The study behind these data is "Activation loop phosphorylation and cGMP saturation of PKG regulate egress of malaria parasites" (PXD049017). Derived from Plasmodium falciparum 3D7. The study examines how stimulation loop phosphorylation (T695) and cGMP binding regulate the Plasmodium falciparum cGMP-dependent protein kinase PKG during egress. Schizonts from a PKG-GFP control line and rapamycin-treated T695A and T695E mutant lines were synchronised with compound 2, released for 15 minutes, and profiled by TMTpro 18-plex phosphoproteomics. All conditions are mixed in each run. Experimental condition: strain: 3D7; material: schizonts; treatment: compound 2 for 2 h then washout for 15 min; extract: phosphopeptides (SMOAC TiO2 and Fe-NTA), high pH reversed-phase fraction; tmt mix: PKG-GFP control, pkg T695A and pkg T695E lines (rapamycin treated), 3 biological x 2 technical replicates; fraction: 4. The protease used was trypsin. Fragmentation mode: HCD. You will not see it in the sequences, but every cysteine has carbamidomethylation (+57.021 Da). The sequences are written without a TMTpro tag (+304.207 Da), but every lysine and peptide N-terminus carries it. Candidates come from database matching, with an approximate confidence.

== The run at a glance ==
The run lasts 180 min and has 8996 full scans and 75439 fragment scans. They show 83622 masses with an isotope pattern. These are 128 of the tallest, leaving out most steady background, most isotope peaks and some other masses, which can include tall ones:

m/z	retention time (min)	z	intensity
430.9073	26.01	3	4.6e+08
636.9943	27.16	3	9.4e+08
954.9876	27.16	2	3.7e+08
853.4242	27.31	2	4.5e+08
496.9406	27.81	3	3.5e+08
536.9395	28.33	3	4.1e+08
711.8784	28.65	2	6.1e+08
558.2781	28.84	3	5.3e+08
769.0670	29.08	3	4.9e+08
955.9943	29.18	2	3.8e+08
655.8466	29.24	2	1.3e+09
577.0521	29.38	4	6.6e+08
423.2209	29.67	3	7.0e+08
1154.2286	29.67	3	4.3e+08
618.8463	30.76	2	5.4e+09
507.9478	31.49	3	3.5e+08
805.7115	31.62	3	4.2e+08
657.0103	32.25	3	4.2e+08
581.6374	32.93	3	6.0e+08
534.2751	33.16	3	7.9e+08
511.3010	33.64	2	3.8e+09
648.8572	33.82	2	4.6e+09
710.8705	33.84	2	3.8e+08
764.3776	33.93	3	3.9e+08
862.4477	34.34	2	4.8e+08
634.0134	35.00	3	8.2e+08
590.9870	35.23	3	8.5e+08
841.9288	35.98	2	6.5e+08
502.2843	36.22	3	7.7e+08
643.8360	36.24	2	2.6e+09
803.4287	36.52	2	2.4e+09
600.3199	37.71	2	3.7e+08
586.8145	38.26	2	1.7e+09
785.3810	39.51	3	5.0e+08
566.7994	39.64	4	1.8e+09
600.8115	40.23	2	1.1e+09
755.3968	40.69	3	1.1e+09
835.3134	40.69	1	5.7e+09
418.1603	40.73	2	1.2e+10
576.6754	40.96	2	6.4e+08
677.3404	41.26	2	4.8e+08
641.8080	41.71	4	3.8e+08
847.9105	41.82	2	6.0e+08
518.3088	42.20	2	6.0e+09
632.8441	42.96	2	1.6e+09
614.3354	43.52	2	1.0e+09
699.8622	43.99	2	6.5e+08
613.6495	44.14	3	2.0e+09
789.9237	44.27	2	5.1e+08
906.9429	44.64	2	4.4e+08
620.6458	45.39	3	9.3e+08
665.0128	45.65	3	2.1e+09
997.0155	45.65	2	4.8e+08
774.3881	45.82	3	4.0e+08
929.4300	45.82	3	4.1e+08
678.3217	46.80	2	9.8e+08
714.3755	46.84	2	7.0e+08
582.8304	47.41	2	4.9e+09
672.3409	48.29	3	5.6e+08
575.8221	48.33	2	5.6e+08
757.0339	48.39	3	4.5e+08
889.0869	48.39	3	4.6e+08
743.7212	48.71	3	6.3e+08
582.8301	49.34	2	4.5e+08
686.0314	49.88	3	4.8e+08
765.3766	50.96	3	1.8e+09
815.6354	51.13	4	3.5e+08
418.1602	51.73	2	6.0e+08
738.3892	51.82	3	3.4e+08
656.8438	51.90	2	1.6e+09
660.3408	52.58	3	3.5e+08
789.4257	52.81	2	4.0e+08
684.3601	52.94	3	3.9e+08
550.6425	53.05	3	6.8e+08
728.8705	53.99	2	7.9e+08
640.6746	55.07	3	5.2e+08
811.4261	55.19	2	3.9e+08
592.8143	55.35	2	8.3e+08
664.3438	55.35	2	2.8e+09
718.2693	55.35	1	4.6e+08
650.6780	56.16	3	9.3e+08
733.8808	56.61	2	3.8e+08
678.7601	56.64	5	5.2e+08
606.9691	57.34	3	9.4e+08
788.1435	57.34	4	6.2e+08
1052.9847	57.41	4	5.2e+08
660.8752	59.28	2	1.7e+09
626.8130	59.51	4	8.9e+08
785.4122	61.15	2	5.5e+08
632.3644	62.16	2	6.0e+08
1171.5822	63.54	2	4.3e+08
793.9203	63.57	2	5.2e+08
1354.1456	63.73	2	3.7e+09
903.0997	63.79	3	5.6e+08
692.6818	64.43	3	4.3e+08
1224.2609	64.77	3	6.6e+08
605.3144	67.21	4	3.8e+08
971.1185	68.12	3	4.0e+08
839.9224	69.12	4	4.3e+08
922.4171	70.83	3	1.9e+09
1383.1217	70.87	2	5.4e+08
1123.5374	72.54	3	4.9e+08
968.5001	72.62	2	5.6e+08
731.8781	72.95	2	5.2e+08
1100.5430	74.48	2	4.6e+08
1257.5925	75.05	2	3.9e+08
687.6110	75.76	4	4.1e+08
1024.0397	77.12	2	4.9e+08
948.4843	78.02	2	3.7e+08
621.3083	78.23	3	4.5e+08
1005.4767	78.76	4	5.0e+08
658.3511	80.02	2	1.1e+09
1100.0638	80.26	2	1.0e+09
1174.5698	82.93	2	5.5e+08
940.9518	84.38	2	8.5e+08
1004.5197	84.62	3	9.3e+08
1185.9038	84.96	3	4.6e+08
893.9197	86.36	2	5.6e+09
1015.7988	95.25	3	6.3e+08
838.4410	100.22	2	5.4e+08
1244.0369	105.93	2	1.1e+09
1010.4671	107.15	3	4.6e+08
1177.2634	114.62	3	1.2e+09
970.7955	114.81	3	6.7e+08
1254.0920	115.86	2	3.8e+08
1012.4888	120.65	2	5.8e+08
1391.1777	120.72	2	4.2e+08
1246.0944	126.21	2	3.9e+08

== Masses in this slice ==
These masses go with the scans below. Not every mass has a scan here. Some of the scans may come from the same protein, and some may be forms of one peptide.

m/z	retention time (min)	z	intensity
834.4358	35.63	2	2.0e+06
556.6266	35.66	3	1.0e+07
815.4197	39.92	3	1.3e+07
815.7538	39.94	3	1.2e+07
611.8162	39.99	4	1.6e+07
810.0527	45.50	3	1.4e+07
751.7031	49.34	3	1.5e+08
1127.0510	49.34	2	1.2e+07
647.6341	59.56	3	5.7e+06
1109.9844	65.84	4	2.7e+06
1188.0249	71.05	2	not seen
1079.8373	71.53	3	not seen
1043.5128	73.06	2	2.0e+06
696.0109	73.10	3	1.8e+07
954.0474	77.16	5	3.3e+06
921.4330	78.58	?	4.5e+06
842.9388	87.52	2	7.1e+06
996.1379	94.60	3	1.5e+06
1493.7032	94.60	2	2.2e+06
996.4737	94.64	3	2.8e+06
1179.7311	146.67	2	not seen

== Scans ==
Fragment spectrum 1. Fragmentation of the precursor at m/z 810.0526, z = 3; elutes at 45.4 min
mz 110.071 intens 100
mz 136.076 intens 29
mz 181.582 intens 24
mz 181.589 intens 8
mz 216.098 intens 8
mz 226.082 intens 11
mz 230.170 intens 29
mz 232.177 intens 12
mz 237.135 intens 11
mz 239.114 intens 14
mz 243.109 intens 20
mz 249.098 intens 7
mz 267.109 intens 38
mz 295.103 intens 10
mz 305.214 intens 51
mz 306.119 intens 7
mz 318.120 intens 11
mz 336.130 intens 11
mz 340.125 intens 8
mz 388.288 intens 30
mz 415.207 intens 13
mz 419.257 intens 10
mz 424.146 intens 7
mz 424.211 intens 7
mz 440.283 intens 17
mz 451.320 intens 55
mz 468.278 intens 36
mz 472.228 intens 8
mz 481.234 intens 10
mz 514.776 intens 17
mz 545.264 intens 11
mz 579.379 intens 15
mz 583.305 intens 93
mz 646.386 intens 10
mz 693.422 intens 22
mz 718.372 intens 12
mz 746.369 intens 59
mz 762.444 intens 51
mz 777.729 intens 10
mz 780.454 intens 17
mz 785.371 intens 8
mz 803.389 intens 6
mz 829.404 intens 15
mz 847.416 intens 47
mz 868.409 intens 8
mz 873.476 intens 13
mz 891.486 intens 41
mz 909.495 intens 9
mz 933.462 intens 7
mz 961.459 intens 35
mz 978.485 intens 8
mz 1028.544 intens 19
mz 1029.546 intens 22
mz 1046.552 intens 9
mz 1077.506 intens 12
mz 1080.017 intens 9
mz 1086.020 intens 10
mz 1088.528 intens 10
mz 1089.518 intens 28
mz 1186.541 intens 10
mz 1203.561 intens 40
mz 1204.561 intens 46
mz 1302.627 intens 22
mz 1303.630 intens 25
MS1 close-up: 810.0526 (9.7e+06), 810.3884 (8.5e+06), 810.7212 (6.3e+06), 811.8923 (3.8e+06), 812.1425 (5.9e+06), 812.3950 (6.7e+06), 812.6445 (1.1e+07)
Putative peptide: YDYTNQNVHES[Phospho]NQK
Reliability: almost certain
Assigned peaks: 451.320 y1, 579.379 y2, 693.422 y3, 468.278 b1, 583.305 b2, 746.369 b3, 847.416 b4, 961.459 b5, 1089.518 b6, 1203.561 b7, 1302.627 b8, 762.444 y4-H3PO4, 891.486 y5-H3PO4, 1028.544 y6-H3PO4, 514.776 y6-H3PO4++, 829.404 b4-H2O, 1186.541 b7-NH3, 440.283 a1, 718.372 a3, 933.462 a5, 216.098 int(TN), 237.135 int(VH), 239.114 int(HE-CO), 243.109 int(NQ), 249.098 int(HE-H2O), 267.109 int(HE), 110.071 Imm-H, 136.076 Imm-Y, 305.214 whole tag, 1029.546 y6-H3PO4 isotope, 1204.561 b7 isotope, 1303.630 b8 isotope

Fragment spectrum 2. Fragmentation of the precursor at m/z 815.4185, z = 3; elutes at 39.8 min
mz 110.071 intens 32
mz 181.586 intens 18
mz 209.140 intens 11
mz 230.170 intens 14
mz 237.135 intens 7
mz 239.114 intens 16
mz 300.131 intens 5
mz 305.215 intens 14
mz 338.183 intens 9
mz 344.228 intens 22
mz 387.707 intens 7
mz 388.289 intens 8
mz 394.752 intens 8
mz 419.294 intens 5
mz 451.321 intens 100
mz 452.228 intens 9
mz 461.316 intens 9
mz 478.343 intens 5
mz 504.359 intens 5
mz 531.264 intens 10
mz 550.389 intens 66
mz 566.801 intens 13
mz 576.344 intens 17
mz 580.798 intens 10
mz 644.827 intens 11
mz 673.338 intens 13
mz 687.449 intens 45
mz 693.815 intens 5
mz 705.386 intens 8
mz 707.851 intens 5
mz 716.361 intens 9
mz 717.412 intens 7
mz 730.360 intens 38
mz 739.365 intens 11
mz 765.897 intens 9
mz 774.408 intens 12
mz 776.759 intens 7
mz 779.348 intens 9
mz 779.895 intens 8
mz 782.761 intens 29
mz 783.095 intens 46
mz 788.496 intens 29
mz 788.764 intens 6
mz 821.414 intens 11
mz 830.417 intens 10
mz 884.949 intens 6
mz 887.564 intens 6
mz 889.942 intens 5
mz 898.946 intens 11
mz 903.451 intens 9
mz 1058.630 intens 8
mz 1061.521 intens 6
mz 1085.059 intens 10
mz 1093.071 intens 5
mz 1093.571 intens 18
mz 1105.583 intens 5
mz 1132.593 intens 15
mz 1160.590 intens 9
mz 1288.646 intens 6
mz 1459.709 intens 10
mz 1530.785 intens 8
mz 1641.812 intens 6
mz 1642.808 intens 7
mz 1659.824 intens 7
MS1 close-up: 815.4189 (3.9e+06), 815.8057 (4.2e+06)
Putative peptide: RDES[Phospho]ETGVQGNVTHVK
Reliability: almost certain
Assigned peaks: 451.321 y1, 550.389 y2, 687.449 y3, 344.228 y3++, 788.496 y4, 394.752 y4++, 887.564 y5, 1058.630 y7, 461.316 b1, 576.344 b2, 705.386 b3, 693.815 b9++, 779.348 b11++, 774.408 b4-H3PO4, 387.707 b4-H3PO4++, 903.451 b5-H3PO4, 452.228 b5-H3PO4++, 1061.521 b7-H3PO4, 531.264 b7-H3PO4++, 1160.590 b8-H3PO4, 580.798 b8-H3PO4++, 1288.646 b9-H3PO4, 644.827 b9-H3PO4++, 673.338 b10-H3PO4++, 1459.709 b11-H3PO4, 730.360 b11-H3PO4++, 779.895 b12-H3PO4++, 1659.824 b13-H3PO4, 830.417 b13-H3PO4++, 898.946 b14-H3PO4++, 782.761 parent-H3PO4+++, 209.140 int(HV-CO), 237.135 int(HV), 239.114 int(TH), 300.131 int(QGN), 338.183 int(VTH), 110.071 Imm-H, 305.215 whole tag, 783.095 parent-H3PO4+++ isotope

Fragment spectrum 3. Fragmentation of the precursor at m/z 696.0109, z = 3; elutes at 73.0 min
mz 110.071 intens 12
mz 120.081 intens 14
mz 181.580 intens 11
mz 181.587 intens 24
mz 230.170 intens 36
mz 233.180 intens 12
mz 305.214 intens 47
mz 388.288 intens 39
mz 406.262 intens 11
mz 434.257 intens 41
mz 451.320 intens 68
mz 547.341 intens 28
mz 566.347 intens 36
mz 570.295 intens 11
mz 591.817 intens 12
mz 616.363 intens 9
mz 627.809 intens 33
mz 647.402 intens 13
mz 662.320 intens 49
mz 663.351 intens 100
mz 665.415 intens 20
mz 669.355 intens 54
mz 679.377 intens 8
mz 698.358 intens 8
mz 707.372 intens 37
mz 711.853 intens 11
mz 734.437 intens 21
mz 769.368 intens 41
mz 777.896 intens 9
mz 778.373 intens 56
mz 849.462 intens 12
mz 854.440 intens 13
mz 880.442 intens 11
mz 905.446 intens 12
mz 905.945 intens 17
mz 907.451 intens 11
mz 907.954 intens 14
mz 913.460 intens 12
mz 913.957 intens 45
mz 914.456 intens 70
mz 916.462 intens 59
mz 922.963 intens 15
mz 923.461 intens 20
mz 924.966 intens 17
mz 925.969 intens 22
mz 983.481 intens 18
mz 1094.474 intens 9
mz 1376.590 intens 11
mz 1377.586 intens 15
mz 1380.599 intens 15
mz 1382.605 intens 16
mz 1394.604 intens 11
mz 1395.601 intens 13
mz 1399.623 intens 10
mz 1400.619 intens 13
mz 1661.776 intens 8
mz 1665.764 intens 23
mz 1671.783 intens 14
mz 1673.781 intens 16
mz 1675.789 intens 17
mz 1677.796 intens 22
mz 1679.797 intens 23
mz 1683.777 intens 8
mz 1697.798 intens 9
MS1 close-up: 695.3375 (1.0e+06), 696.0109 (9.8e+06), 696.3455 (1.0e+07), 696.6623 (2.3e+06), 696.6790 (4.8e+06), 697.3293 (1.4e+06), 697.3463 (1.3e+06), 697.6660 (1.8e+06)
Putative peptide: ELCFERDS[Phospho]VDK
Reliability: almost certain
Assigned peaks: 451.320 y1, 566.347 y2, 665.415 y3, 434.257 b1, 547.341 b2, 707.372 b3, 854.440 b4, 983.481 b5, 570.295 b6++, 627.809 b7++, 647.402 y3-H2O, 734.437 y4-H3PO4, 849.462 y5-H3PO4, 777.896 y10-H3PO4++, 662.320 b8-H3PO4++, 711.853 b9-H3PO4++, 769.368 b10-H3PO4++, 406.262 a1, 679.377 a3, 663.351 parent-H3PO4+++, 120.081 Imm-F, 305.214 whole tag

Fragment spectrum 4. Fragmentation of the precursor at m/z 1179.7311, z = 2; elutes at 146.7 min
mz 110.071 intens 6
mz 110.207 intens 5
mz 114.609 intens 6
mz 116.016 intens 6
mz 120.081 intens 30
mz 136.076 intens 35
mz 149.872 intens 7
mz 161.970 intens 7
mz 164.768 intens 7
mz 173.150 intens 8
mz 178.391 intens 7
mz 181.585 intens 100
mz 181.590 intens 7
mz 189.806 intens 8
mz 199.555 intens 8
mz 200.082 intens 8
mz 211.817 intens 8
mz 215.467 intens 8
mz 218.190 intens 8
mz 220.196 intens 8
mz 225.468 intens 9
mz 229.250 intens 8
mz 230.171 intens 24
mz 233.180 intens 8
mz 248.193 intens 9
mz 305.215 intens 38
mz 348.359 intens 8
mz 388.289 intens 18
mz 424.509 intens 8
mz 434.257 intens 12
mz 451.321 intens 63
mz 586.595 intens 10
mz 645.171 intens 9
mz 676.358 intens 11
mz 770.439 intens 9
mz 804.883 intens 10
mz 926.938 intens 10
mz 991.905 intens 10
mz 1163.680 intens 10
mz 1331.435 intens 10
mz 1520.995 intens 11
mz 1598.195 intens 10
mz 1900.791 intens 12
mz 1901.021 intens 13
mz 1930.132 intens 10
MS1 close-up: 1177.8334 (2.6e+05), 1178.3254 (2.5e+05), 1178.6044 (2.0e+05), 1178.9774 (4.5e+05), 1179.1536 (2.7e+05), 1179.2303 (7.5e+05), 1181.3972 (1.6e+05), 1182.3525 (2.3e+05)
Putative peptide: not identified

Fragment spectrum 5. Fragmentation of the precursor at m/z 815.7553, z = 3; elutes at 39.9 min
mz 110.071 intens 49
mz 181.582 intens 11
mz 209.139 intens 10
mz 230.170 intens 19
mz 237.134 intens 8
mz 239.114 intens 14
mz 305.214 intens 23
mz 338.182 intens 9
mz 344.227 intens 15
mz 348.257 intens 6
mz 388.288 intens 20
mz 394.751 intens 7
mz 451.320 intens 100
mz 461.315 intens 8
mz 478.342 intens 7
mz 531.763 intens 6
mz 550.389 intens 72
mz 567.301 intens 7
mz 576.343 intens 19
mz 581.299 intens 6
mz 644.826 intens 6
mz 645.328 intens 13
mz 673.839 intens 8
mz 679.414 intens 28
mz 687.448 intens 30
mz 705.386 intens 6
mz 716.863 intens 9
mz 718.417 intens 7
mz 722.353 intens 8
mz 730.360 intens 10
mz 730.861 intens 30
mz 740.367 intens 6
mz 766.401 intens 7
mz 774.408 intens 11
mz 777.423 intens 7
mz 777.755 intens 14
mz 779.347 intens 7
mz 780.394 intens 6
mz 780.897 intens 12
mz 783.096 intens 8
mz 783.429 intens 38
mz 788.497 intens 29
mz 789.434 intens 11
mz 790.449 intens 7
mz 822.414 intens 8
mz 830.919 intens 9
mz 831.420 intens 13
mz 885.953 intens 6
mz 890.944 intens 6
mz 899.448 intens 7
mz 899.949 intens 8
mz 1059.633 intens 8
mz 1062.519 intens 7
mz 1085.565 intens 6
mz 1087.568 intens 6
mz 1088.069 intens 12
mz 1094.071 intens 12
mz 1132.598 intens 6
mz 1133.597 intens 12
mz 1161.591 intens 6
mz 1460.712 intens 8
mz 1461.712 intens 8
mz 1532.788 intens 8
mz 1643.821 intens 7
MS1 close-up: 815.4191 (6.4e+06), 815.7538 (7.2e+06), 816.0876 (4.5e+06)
Putative peptide: RDES[Phospho]ETGVQGNVTHVK as its M+1 isotope
Reliability: more likely than not
Alternatives: RDESET[Phospho]GVQGNVTHVK as its M+1 isotope - less likely
Same sequence; the site is what is uncertain.
Assigned peaks, taking the likeliest candidate: 451.320 y1, 550.389 y2, 687.448 y3, 344.227 y3++, 788.497 y4, 394.751 y4++, 461.315 b1, 576.343 b2, 705.386 b3, 779.347 b11++, 774.408 b4-H3PO4, 644.826 b9-H3PO4++, 730.360 b11-H3PO4++, 209.139 int(HV-CO), 237.134 int(HV), 239.114 int(TH), 338.182 int(VTH), 110.071 Imm-H, 305.214 whole tag, 645.328 b9-H3PO4++ isotope, 730.861 b11-H3PO4++ isotope

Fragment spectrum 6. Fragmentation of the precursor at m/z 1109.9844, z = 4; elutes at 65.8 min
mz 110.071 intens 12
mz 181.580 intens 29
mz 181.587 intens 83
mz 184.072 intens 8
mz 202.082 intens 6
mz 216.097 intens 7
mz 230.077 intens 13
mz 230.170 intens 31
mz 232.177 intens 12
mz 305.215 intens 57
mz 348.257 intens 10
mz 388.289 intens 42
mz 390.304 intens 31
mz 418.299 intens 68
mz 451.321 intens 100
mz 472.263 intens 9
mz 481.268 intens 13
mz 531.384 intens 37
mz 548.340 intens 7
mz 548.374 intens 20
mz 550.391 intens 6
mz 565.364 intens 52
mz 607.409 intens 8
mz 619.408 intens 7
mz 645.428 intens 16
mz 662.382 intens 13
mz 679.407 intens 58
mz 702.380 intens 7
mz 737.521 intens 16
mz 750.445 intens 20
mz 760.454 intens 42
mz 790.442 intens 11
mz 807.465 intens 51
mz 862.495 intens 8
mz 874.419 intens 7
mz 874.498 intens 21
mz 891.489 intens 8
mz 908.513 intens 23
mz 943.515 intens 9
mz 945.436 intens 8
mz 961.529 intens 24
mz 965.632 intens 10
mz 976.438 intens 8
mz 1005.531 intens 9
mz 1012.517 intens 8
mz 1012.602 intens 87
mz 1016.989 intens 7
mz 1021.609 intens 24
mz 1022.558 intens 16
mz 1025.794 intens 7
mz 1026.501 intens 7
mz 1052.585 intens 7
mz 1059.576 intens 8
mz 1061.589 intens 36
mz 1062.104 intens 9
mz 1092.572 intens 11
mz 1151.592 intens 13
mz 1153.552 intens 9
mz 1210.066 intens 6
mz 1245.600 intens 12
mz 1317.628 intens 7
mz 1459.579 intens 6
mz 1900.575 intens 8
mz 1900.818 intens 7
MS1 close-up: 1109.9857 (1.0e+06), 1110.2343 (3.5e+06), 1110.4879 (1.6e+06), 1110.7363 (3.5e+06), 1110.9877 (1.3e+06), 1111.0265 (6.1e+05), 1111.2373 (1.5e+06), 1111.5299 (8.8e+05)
Putative peptide: IINDNSMNS[Phospho]SNNHFREGS[Phospho]NVNSCTEENTGANNK
Reliability: less likely
Alternatives: IINDNSMNS[Phospho]S[Phospho]NNHFREGSNVNSCTEENTGANNK - less likely; IINDNSMNSS[Phospho]NNHFREGS[Phospho]NVNSCTEENTGANNK - less likely; IINDNSMNS[Phospho]SNNHFREGSNVNS[Phospho]CTEENTGANNK - less likely
Same sequence; the site is what is uncertain.
Assigned peaks, taking the likeliest candidate: 451.321 y1, 565.364 y2, 679.407 y3, 750.445 y4, 807.465 y5, 908.513 y6, 1022.558 y7, 1151.592 y8, 418.299 b1, 531.384 b2, 645.428 b3, 760.454 b4, 874.498 b5, 961.529 b6, 1092.572 b7, 548.340 y2-NH3, 662.382 y3-NH3, 790.442 y5-NH3, 891.489 y6-NH3, 1005.531 y7-NH3, 943.515 b6-H2O, 390.304 a1, 184.072 int(NS-H2O), 202.082 int(NS), 216.097 int(NT), 230.077 int(ND), 110.071 Imm-H, 305.215 whole tag

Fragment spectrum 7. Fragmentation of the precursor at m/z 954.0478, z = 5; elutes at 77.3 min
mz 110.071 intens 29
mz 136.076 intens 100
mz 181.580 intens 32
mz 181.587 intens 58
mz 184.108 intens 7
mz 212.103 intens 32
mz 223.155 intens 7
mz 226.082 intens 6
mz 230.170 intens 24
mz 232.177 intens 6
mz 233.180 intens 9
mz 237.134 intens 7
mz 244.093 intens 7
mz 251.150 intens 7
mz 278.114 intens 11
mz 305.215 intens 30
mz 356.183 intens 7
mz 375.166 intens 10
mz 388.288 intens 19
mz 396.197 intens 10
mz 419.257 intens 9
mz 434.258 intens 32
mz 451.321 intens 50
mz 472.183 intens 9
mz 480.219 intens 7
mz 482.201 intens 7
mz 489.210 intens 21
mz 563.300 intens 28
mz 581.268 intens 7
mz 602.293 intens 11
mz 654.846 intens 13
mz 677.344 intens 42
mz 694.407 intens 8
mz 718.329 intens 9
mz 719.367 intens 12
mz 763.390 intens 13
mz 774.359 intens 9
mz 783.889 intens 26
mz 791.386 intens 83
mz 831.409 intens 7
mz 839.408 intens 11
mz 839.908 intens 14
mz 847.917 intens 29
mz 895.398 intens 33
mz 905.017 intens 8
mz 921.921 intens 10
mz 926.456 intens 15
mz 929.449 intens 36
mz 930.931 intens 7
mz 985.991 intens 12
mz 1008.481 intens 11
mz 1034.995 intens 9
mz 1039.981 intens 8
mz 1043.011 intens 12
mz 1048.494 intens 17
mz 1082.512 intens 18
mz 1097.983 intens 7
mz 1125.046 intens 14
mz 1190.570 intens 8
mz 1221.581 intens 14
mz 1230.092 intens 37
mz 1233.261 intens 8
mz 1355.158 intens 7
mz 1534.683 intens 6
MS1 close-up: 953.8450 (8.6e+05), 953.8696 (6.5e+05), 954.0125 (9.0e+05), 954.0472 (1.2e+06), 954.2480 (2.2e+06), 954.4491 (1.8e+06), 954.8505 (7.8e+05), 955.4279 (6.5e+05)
Putative peptide: EENNYQNS[Phospho]LTNEHVHIPNYNLYQEENTRNENEK as its M+1 isotope
Reliability: more likely than not
Alternatives: EENNYQNSLT[Phospho]NEHVHIPNYNLYQEENTRNENEK as its M+1 isotope - less likely
Same sequence; the site is what is uncertain.
Assigned peaks, taking the likeliest candidate: 451.321 y1, 694.407 y3, 654.846 y8++, 719.367 y9++, 783.889 y10++, 847.917 y11++, 929.449 y12++, 985.991 y13++, 1043.011 y14++, 1230.092 y17++, 1355.158 y19++, 1190.570 y26+++, 434.258 b1, 563.300 b2, 677.344 b3, 791.386 b4, 1082.512 b6, 839.408 y11-NH3++, 1221.581 y17-NH3++, 774.359 b4-NH3, 1048.494 b15-H3PO4++, 763.390 a4, 184.108 int(PN-CO), 212.103 int(PN), 223.155 int(HI-CO), 226.082 int(EN-H2O), 237.134 int(HV), 244.093 int(EN), 251.150 int(HI), 278.114 int(NY), 375.166 int(PNY), 480.219 int(NEHV), 482.201 int(TNEH), 489.210 int(PNYN), 602.293 int(PNYNL), 110.071 Imm-H, 136.076 Imm-Y, 305.215 whole tag, 839.908 y11-NH3++ isotope

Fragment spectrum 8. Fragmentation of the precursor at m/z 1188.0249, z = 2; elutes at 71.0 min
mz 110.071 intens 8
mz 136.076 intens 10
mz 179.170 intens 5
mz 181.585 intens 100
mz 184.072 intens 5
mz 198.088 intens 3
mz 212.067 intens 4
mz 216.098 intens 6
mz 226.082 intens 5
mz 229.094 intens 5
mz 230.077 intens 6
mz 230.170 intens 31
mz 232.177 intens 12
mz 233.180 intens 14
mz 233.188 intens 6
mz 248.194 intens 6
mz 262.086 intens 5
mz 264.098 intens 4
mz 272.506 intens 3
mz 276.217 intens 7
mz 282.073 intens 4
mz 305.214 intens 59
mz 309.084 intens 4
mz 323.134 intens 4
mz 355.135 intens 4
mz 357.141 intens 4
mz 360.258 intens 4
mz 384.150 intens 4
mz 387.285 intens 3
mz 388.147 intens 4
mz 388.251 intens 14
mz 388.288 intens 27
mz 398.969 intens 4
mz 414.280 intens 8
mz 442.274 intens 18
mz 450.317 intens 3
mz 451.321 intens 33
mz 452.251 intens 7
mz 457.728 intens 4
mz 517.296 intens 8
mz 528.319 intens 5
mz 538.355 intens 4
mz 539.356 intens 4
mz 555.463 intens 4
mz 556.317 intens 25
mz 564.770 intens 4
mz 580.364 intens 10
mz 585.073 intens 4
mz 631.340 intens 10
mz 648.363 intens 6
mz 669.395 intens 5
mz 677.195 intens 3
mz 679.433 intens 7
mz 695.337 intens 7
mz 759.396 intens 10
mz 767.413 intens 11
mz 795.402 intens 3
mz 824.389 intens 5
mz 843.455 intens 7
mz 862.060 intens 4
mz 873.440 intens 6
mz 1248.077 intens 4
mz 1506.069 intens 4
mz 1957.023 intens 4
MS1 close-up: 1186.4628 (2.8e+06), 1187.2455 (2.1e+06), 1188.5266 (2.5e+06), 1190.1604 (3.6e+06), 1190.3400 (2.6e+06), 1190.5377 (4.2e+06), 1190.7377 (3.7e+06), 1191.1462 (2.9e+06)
Putative peptide: no confident match

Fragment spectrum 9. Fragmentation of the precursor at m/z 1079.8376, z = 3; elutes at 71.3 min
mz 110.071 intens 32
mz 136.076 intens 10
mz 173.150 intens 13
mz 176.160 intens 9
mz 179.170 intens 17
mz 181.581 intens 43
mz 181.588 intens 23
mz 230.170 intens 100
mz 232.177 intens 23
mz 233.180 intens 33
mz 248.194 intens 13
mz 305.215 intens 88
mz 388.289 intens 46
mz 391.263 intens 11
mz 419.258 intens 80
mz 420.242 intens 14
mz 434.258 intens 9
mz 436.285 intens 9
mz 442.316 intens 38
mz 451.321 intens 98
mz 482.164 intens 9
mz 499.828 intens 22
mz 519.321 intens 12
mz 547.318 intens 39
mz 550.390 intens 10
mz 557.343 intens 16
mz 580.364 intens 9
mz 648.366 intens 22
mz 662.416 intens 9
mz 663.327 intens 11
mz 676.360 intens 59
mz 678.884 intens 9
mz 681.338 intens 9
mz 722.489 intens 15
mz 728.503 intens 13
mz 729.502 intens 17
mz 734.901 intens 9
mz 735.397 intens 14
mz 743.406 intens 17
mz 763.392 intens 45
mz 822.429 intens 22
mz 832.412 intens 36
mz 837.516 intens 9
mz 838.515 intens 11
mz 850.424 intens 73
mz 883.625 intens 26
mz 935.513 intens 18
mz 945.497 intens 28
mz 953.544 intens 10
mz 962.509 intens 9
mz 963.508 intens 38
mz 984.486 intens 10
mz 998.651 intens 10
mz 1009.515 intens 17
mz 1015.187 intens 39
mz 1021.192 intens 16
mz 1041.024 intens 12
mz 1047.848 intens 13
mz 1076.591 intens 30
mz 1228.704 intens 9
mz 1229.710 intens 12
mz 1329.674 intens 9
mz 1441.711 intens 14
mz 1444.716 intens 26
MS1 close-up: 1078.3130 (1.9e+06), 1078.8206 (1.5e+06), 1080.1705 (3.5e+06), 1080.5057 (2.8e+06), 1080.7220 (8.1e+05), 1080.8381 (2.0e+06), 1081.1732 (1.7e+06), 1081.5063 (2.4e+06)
Putative peptide: unknown

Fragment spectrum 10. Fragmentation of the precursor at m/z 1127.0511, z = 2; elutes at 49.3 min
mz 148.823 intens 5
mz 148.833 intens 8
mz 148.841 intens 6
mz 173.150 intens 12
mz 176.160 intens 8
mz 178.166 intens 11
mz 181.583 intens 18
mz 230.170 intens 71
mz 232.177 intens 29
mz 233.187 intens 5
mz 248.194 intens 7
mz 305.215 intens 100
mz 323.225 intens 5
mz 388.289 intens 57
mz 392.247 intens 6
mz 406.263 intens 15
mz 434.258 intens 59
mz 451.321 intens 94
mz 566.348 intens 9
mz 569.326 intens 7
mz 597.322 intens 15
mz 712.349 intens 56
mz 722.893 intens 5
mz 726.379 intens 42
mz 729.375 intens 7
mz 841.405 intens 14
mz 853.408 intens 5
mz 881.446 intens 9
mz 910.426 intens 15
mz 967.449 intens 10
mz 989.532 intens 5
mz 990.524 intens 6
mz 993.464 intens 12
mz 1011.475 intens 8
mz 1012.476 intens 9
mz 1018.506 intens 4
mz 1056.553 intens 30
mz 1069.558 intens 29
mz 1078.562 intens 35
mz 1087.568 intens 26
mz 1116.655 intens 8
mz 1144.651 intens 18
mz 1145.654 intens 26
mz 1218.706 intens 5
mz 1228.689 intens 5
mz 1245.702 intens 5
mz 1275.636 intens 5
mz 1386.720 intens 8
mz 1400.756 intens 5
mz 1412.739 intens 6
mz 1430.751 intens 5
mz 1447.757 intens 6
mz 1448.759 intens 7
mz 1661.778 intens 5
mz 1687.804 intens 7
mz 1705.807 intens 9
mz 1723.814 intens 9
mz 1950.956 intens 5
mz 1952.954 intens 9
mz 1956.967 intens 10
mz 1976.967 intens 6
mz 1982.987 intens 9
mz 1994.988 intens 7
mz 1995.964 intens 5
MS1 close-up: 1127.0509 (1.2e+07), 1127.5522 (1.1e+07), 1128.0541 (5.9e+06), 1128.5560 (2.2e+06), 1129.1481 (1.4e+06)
Putative peptide: EYDKTS[Phospho]DCDK
Reliability: almost certain
Assigned peaks: 451.321 y1, 566.348 y2, 726.379 y3, 841.405 y4, 910.426 y9++, 434.258 b1, 597.322 b2, 712.349 b3, 1144.651 b4, 1245.702 b5, 1011.475 y6-H3PO4, 406.263 a1, 569.326 a2, 1116.655 a4, 305.215 whole tag, 1012.476 y6-H3PO4 isotope

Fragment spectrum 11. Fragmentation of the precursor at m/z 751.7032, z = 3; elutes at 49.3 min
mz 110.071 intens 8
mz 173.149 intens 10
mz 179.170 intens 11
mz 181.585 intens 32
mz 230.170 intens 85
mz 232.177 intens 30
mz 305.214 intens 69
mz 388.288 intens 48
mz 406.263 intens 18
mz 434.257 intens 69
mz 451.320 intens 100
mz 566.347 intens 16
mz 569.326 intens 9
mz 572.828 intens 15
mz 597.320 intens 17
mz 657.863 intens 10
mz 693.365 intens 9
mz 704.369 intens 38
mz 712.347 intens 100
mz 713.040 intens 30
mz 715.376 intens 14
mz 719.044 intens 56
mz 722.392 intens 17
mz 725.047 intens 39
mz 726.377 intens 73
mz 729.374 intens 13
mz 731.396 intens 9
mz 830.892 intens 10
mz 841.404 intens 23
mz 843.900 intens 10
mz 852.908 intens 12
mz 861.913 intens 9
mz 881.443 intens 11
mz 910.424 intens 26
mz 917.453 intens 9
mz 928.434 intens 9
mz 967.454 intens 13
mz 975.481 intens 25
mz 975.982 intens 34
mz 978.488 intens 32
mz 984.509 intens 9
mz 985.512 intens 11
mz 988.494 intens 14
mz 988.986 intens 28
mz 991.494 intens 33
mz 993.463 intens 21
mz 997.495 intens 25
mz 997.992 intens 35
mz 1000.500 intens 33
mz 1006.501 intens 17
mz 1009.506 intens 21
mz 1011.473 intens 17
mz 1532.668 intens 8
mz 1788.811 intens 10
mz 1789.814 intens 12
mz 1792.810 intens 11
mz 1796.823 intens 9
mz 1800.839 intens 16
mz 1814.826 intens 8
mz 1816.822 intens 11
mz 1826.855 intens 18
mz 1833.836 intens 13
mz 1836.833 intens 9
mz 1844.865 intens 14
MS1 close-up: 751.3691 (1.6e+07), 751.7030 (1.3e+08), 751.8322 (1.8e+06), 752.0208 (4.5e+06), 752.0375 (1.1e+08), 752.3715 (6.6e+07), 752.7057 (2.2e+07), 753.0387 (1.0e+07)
The same neutral mass as scan 10, at another charge and at about the same time. A modification may sit on another residue here, which would move the fragments between the two sites. Recurring here: that scan's b1, b2, b3, y1, y2, y3, y4 and y9++.
Putative peptide: EYDKT[Phospho]SDCDK
Reliability: highly likely
Alternatives: EYDKTS[Phospho]DCDK - less likely
Same sequence; the site is what is uncertain.
Assigned peaks, taking the likeliest candidate: 451.320 y1, 566.347 y2, 726.377 y3, 841.404 y4, 928.434 y5, 910.424 y9++, 434.257 b1, 597.320 b2, 712.347 b3, 572.828 b4++, 1011.473 y6-H3PO4, 722.392 y7-H3PO4++, 657.863 b6-H3PO4++, 715.376 b7-H3PO4++, 852.908 b9-H3PO4++, 406.263 a1, 569.326 a2, 719.044 parent-H3PO4+++, 305.214 whole tag

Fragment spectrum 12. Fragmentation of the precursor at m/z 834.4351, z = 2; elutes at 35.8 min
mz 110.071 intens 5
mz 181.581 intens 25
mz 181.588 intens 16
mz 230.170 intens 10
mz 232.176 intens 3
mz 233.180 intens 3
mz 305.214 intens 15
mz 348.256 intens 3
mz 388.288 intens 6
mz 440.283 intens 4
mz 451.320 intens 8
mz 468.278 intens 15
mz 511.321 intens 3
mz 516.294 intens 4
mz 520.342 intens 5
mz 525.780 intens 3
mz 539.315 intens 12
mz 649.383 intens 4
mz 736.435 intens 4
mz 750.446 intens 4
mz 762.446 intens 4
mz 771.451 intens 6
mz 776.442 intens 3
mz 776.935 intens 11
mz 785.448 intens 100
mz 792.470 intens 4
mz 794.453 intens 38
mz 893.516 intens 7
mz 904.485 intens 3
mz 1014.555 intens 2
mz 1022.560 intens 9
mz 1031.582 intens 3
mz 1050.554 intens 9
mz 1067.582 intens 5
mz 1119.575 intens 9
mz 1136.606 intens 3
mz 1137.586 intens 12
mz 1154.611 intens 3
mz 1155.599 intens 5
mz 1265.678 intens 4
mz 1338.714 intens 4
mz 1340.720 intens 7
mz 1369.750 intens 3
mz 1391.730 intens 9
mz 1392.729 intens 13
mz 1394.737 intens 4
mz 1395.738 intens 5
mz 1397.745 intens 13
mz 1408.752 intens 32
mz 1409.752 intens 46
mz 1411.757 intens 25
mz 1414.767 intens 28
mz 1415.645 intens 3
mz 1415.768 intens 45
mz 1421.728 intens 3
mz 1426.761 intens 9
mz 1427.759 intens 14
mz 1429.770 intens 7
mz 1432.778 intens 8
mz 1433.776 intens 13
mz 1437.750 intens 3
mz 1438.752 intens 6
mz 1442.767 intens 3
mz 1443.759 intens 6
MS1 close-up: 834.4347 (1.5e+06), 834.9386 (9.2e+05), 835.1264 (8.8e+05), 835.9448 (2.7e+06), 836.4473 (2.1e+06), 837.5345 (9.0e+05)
Putative peptide: YAPREES[Phospho]K
Reliability: almost certain
Assigned peaks: 451.320 y1, 468.278 b1, 539.315 b2, 792.470 b4, 1050.554 b6, 525.780 b6++, 520.342 y2-H3PO4, 649.383 y3-H3PO4, 1031.582 y6-H3PO4, 516.294 y6-H3PO4++, 904.485 b5-NH3, 1119.575 b7-H3PO4, 440.283 a1, 511.321 a2, 1022.560 a6, 785.448 parent-H3PO4++, 305.214 whole tag

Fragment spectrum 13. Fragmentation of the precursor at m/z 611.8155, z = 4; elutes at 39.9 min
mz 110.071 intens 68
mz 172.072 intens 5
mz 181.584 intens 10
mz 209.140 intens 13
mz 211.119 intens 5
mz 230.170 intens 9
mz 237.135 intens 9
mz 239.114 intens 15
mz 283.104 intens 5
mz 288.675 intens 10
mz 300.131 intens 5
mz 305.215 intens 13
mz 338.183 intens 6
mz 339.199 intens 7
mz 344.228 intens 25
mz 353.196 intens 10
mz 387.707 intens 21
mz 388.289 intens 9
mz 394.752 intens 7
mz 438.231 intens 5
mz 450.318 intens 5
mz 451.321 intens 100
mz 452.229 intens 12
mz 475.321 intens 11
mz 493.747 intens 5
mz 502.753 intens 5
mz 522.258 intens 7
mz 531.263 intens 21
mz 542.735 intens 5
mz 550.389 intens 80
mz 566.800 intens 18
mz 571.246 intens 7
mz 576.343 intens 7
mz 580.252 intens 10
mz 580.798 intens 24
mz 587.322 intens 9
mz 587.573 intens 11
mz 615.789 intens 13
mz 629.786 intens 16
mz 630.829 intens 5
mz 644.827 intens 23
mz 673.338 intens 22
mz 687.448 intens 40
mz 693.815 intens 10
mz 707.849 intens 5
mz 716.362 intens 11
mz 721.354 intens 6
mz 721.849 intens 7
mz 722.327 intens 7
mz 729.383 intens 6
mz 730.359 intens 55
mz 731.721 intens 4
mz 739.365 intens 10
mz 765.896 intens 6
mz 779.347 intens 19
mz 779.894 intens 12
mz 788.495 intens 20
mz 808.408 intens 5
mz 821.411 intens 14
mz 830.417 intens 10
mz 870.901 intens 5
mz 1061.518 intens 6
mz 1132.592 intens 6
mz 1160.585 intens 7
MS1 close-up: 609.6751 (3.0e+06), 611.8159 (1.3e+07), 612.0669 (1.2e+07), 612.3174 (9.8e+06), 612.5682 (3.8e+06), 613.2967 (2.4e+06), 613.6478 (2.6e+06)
Same neutral mass as scan 2, at another charge and at about the same time. The peaks in common include scan 2's b9++, b11++, y1, y2, y3, y3++, y4 and y4++.
Putative peptide: RDES[Phospho]ETGVQGNVTHVK
Reliability: almost certain
Assigned peaks: 451.321 y1, 550.389 y2, 687.448 y3, 344.228 y3++, 788.495 y4, 394.752 y4++, 576.343 b2, 288.675 b2++, 353.196 b3++, 580.252 b7++, 629.786 b8++, 693.815 b9++, 722.327 b10++, 779.347 b11++, 387.707 b4-H3PO4++, 452.229 b5-H3PO4++, 502.753 b6-H3PO4++, 542.735 b6-H2O++, 1061.518 b7-H3PO4, 531.263 b7-H3PO4++, 571.246 b7-H2O++, 1160.585 b8-H3PO4, 580.798 b8-H3PO4++, 644.827 b9-H3PO4++, 673.338 b10-H3PO4++, 730.359 b11-H3PO4++, 779.894 b12-H3PO4++, 830.417 b13-H3PO4++, 587.322 parent-H3PO4++++, 172.072 int(GN), 209.140 int(HV-CO), 211.119 int(TH-CO), 237.135 int(HV), 239.114 int(TH), 300.131 int(QGN), 338.183 int(VTH), 110.071 Imm-H, 305.215 whole tag, 587.573 parent-H3PO4++++ isotope

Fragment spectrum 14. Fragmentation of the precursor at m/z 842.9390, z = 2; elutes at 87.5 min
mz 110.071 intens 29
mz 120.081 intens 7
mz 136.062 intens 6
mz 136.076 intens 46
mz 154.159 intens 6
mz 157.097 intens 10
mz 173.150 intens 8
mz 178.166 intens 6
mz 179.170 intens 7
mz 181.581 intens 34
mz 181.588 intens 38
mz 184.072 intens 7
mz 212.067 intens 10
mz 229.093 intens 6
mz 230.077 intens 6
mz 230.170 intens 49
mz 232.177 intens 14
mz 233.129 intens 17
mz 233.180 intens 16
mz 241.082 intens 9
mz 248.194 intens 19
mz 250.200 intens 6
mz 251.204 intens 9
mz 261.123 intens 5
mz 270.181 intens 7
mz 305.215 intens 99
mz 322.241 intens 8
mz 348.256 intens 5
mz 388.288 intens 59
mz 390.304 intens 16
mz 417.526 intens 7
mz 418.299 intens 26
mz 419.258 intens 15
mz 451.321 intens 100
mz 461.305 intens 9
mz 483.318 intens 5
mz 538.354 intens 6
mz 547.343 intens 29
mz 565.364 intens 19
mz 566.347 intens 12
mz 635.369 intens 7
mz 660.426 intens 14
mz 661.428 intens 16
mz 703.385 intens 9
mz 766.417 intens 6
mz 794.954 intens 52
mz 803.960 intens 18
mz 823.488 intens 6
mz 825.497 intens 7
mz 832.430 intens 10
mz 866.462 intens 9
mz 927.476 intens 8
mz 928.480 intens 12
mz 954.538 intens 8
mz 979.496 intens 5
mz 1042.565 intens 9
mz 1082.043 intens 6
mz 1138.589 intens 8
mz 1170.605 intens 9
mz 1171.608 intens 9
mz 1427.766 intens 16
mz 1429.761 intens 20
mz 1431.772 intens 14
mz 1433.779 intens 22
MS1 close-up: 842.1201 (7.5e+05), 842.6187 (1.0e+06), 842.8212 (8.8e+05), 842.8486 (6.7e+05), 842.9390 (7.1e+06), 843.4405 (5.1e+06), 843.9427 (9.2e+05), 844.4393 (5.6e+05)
Putative peptide: IEIYES[Phospho]DK
Reliability: almost certain
Assigned peaks: 451.321 y1, 566.347 y2, 418.299 b1, 547.343 b2, 660.426 b3, 823.488 b4, 635.369 y3-H3PO4, 927.476 y5-H3PO4, 390.304 a1, 136.076 Imm-Y, 305.215 whole tag

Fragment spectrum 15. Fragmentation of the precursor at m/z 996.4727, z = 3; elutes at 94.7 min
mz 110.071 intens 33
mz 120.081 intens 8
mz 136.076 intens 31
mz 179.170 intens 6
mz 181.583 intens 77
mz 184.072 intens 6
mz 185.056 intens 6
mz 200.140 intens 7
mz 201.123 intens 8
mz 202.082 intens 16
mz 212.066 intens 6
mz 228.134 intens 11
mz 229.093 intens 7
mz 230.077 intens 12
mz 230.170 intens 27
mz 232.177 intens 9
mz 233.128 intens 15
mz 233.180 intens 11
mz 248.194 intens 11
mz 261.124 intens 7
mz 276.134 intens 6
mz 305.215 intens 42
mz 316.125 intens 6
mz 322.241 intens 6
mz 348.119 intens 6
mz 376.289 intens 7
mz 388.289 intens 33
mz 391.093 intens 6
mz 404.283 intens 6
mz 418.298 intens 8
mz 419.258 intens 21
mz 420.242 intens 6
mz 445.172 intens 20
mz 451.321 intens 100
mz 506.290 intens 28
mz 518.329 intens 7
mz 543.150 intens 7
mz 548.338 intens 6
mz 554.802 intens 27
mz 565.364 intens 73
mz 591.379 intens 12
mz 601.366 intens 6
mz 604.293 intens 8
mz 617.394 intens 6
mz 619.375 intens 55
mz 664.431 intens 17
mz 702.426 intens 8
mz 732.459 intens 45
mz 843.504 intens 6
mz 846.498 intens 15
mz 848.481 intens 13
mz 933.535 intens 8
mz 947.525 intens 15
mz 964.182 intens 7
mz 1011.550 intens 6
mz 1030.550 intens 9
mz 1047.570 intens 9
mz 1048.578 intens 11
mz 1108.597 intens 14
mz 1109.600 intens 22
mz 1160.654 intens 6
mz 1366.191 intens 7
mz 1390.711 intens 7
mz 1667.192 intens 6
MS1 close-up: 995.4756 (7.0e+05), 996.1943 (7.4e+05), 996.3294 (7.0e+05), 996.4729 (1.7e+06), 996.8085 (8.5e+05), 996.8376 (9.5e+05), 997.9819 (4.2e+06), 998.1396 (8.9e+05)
Putative peptide: NSLINSNIDDCTEPYS[Phospho]DVNK as its M+1 isotope
Reliability: almost certain
Assigned peaks: 451.321 y1, 565.364 y2, 664.431 y3, 419.258 b1, 506.290 b2, 619.375 b3, 732.459 b4, 846.498 b5, 933.535 b6, 1047.570 b7, 1160.654 b8, 1390.711 b10, 548.338 y2-NH3, 848.481 y5-H3PO4, 1011.550 y6-H3PO4, 1108.597 y7-H3PO4, 554.802 y7-H3PO4++, 601.366 b3-H2O, 1030.550 b7-NH3, 591.379 a3, 184.072 int(NS-H2O), 200.140 int(IN-CO), 201.123 int(SL), 202.082 int(NS), 228.134 int(IN), 233.128 int(PY-CO), 261.124 int(PY), 316.125 int(NSN), 391.093 int(DDC), 543.150 int(PYS[Phospho]D), 136.076 Imm-Y, 305.215 whole tag, 1048.578 b7 isotope, 1109.600 y7-H3PO4 isotope

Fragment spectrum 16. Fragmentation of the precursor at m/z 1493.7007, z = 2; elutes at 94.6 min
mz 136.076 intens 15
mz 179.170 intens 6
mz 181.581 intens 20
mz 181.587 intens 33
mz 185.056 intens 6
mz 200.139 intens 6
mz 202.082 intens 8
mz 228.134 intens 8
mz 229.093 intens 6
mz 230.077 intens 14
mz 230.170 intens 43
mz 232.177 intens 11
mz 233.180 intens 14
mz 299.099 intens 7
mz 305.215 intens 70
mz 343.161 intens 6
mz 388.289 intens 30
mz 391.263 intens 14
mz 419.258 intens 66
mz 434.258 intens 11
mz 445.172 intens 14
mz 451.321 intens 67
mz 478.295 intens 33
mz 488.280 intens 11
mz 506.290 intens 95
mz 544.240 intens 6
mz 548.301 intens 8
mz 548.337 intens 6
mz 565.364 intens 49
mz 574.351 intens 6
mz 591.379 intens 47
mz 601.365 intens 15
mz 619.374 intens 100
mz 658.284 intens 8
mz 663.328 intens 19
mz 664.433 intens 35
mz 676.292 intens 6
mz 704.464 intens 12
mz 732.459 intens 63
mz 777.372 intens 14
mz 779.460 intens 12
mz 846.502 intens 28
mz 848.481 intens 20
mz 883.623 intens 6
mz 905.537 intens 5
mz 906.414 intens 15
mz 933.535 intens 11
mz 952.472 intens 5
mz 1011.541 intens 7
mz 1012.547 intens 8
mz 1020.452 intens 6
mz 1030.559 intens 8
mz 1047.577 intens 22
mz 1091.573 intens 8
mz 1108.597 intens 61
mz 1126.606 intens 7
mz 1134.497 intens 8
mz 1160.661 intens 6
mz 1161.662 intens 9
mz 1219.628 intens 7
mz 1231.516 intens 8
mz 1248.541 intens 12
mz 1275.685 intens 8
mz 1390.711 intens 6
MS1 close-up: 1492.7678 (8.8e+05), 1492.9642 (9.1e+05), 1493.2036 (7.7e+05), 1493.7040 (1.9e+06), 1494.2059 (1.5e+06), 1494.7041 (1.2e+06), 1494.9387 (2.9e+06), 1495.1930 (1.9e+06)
Putative peptide: NSLINSNIDDCTEPYS[Phospho]DVNK
Reliability: almost certain
Assigned peaks: 451.321 y1, 565.364 y2, 664.433 y3, 779.460 y4, 419.258 b1, 506.290 b2, 619.374 b3, 732.459 b4, 846.502 b5, 933.535 b6, 1047.577 b7, 1160.661 b8, 1275.685 b9, 1390.711 b10, 548.337 y2-NH3, 848.481 y5-H3PO4, 1011.541 y6-H3PO4, 1108.597 y7-H3PO4, 488.280 b2-H2O, 601.365 b3-H2O, 1030.559 b7-NH3, 391.263 a1, 478.295 a2, 591.379 a3, 704.464 a4, 905.537 a6, 200.139 int(IN-CO), 202.082 int(NS), 228.134 int(IN), 343.161 int(NID), 136.076 Imm-Y, 305.215 whole tag, 1012.547 y6-H3PO4 isotope

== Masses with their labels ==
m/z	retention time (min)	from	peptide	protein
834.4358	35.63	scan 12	YAPREES[Phospho]K	DNA 3'-5' helicase (Q8ILG5)
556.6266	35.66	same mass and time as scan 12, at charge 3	YAPREES[Phospho]K	DNA 3'-5' helicase (Q8ILG5)
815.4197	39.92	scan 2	RDES[Phospho]ETGVQGNVTHVK	DNA 3'-5' helicase (Q8ILG5)
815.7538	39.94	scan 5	RDES[Phospho]ETGVQGNVTHVK as its M+1 isotope (site uncertain)	DNA 3'-5' helicase (Q8ILG5)
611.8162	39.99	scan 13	RDES[Phospho]ETGVQGNVTHVK	DNA 3'-5' helicase (Q8ILG5)
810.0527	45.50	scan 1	YDYTNQNVHES[Phospho]NQK	DNA 3'-5' helicase (Q8ILG5)
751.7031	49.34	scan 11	EYDKT[Phospho]SDCDK (site uncertain)	Uncharacterized protein (C0H5K2)
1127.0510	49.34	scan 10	EYDKTS[Phospho]DCDK	Uncharacterized protein (C0H5K2)
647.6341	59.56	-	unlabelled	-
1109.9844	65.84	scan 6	IINDNSMNS[Phospho]SNNHFREGS[Phospho]NVNSCTEENTGANNK (only a guess)	Uncharacterized protein (C0H5K2), if the peptide is right
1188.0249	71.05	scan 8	unlabelled	-
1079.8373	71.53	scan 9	unlabelled	-
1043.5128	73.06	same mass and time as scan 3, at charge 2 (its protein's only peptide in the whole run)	ELCFERDS[Phospho]VDK	Uncharacterized protein (Q8IKD7) (rests on one peptide)
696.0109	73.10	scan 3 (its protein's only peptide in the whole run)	ELCFERDS[Phospho]VDK	Uncharacterized protein (Q8IKD7) (rests on one peptide)
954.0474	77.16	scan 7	EENNYQNS[Phospho]LTNEHVHIPNYNLYQEENTRNENEK as its M+1 isotope (site uncertain)	DNA 3'-5' helicase (Q8ILG5)
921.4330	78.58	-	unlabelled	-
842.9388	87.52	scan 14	IEIYES[Phospho]DK	Uncharacterized protein (C0H5K2)
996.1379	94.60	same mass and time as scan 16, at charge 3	NSLINSNIDDCTEPYS[Phospho]DVNK	Uncharacterized protein (C0H5K2)
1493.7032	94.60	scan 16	NSLINSNIDDCTEPYS[Phospho]DVNK	Uncharacterized protein (C0H5K2)
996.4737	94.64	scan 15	NSLINSNIDDCTEPYS[Phospho]DVNK as its M+1 isotope	Uncharacterized protein (C0H5K2)
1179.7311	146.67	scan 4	unlabelled	-

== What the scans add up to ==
- Scans 1, 2, 5, 7, 12 and 13: 4 peptides of DNA 3'-5' helicase (PF3D7_1429900, Q8ILG5). These scans cover residues 1021-1028, 1213-1228, 1300-1332 and 1378-1391 of its 1440 residues.
- Scans 10, 11, 14, 15 and 16: 3 peptides of Uncharacterized protein (PF3D7_1362700, C0H5K2). These scans cover residues 687-706, 1811-1820 and 1905-1912 of its 2039 residues. Scan 6 may belong here too.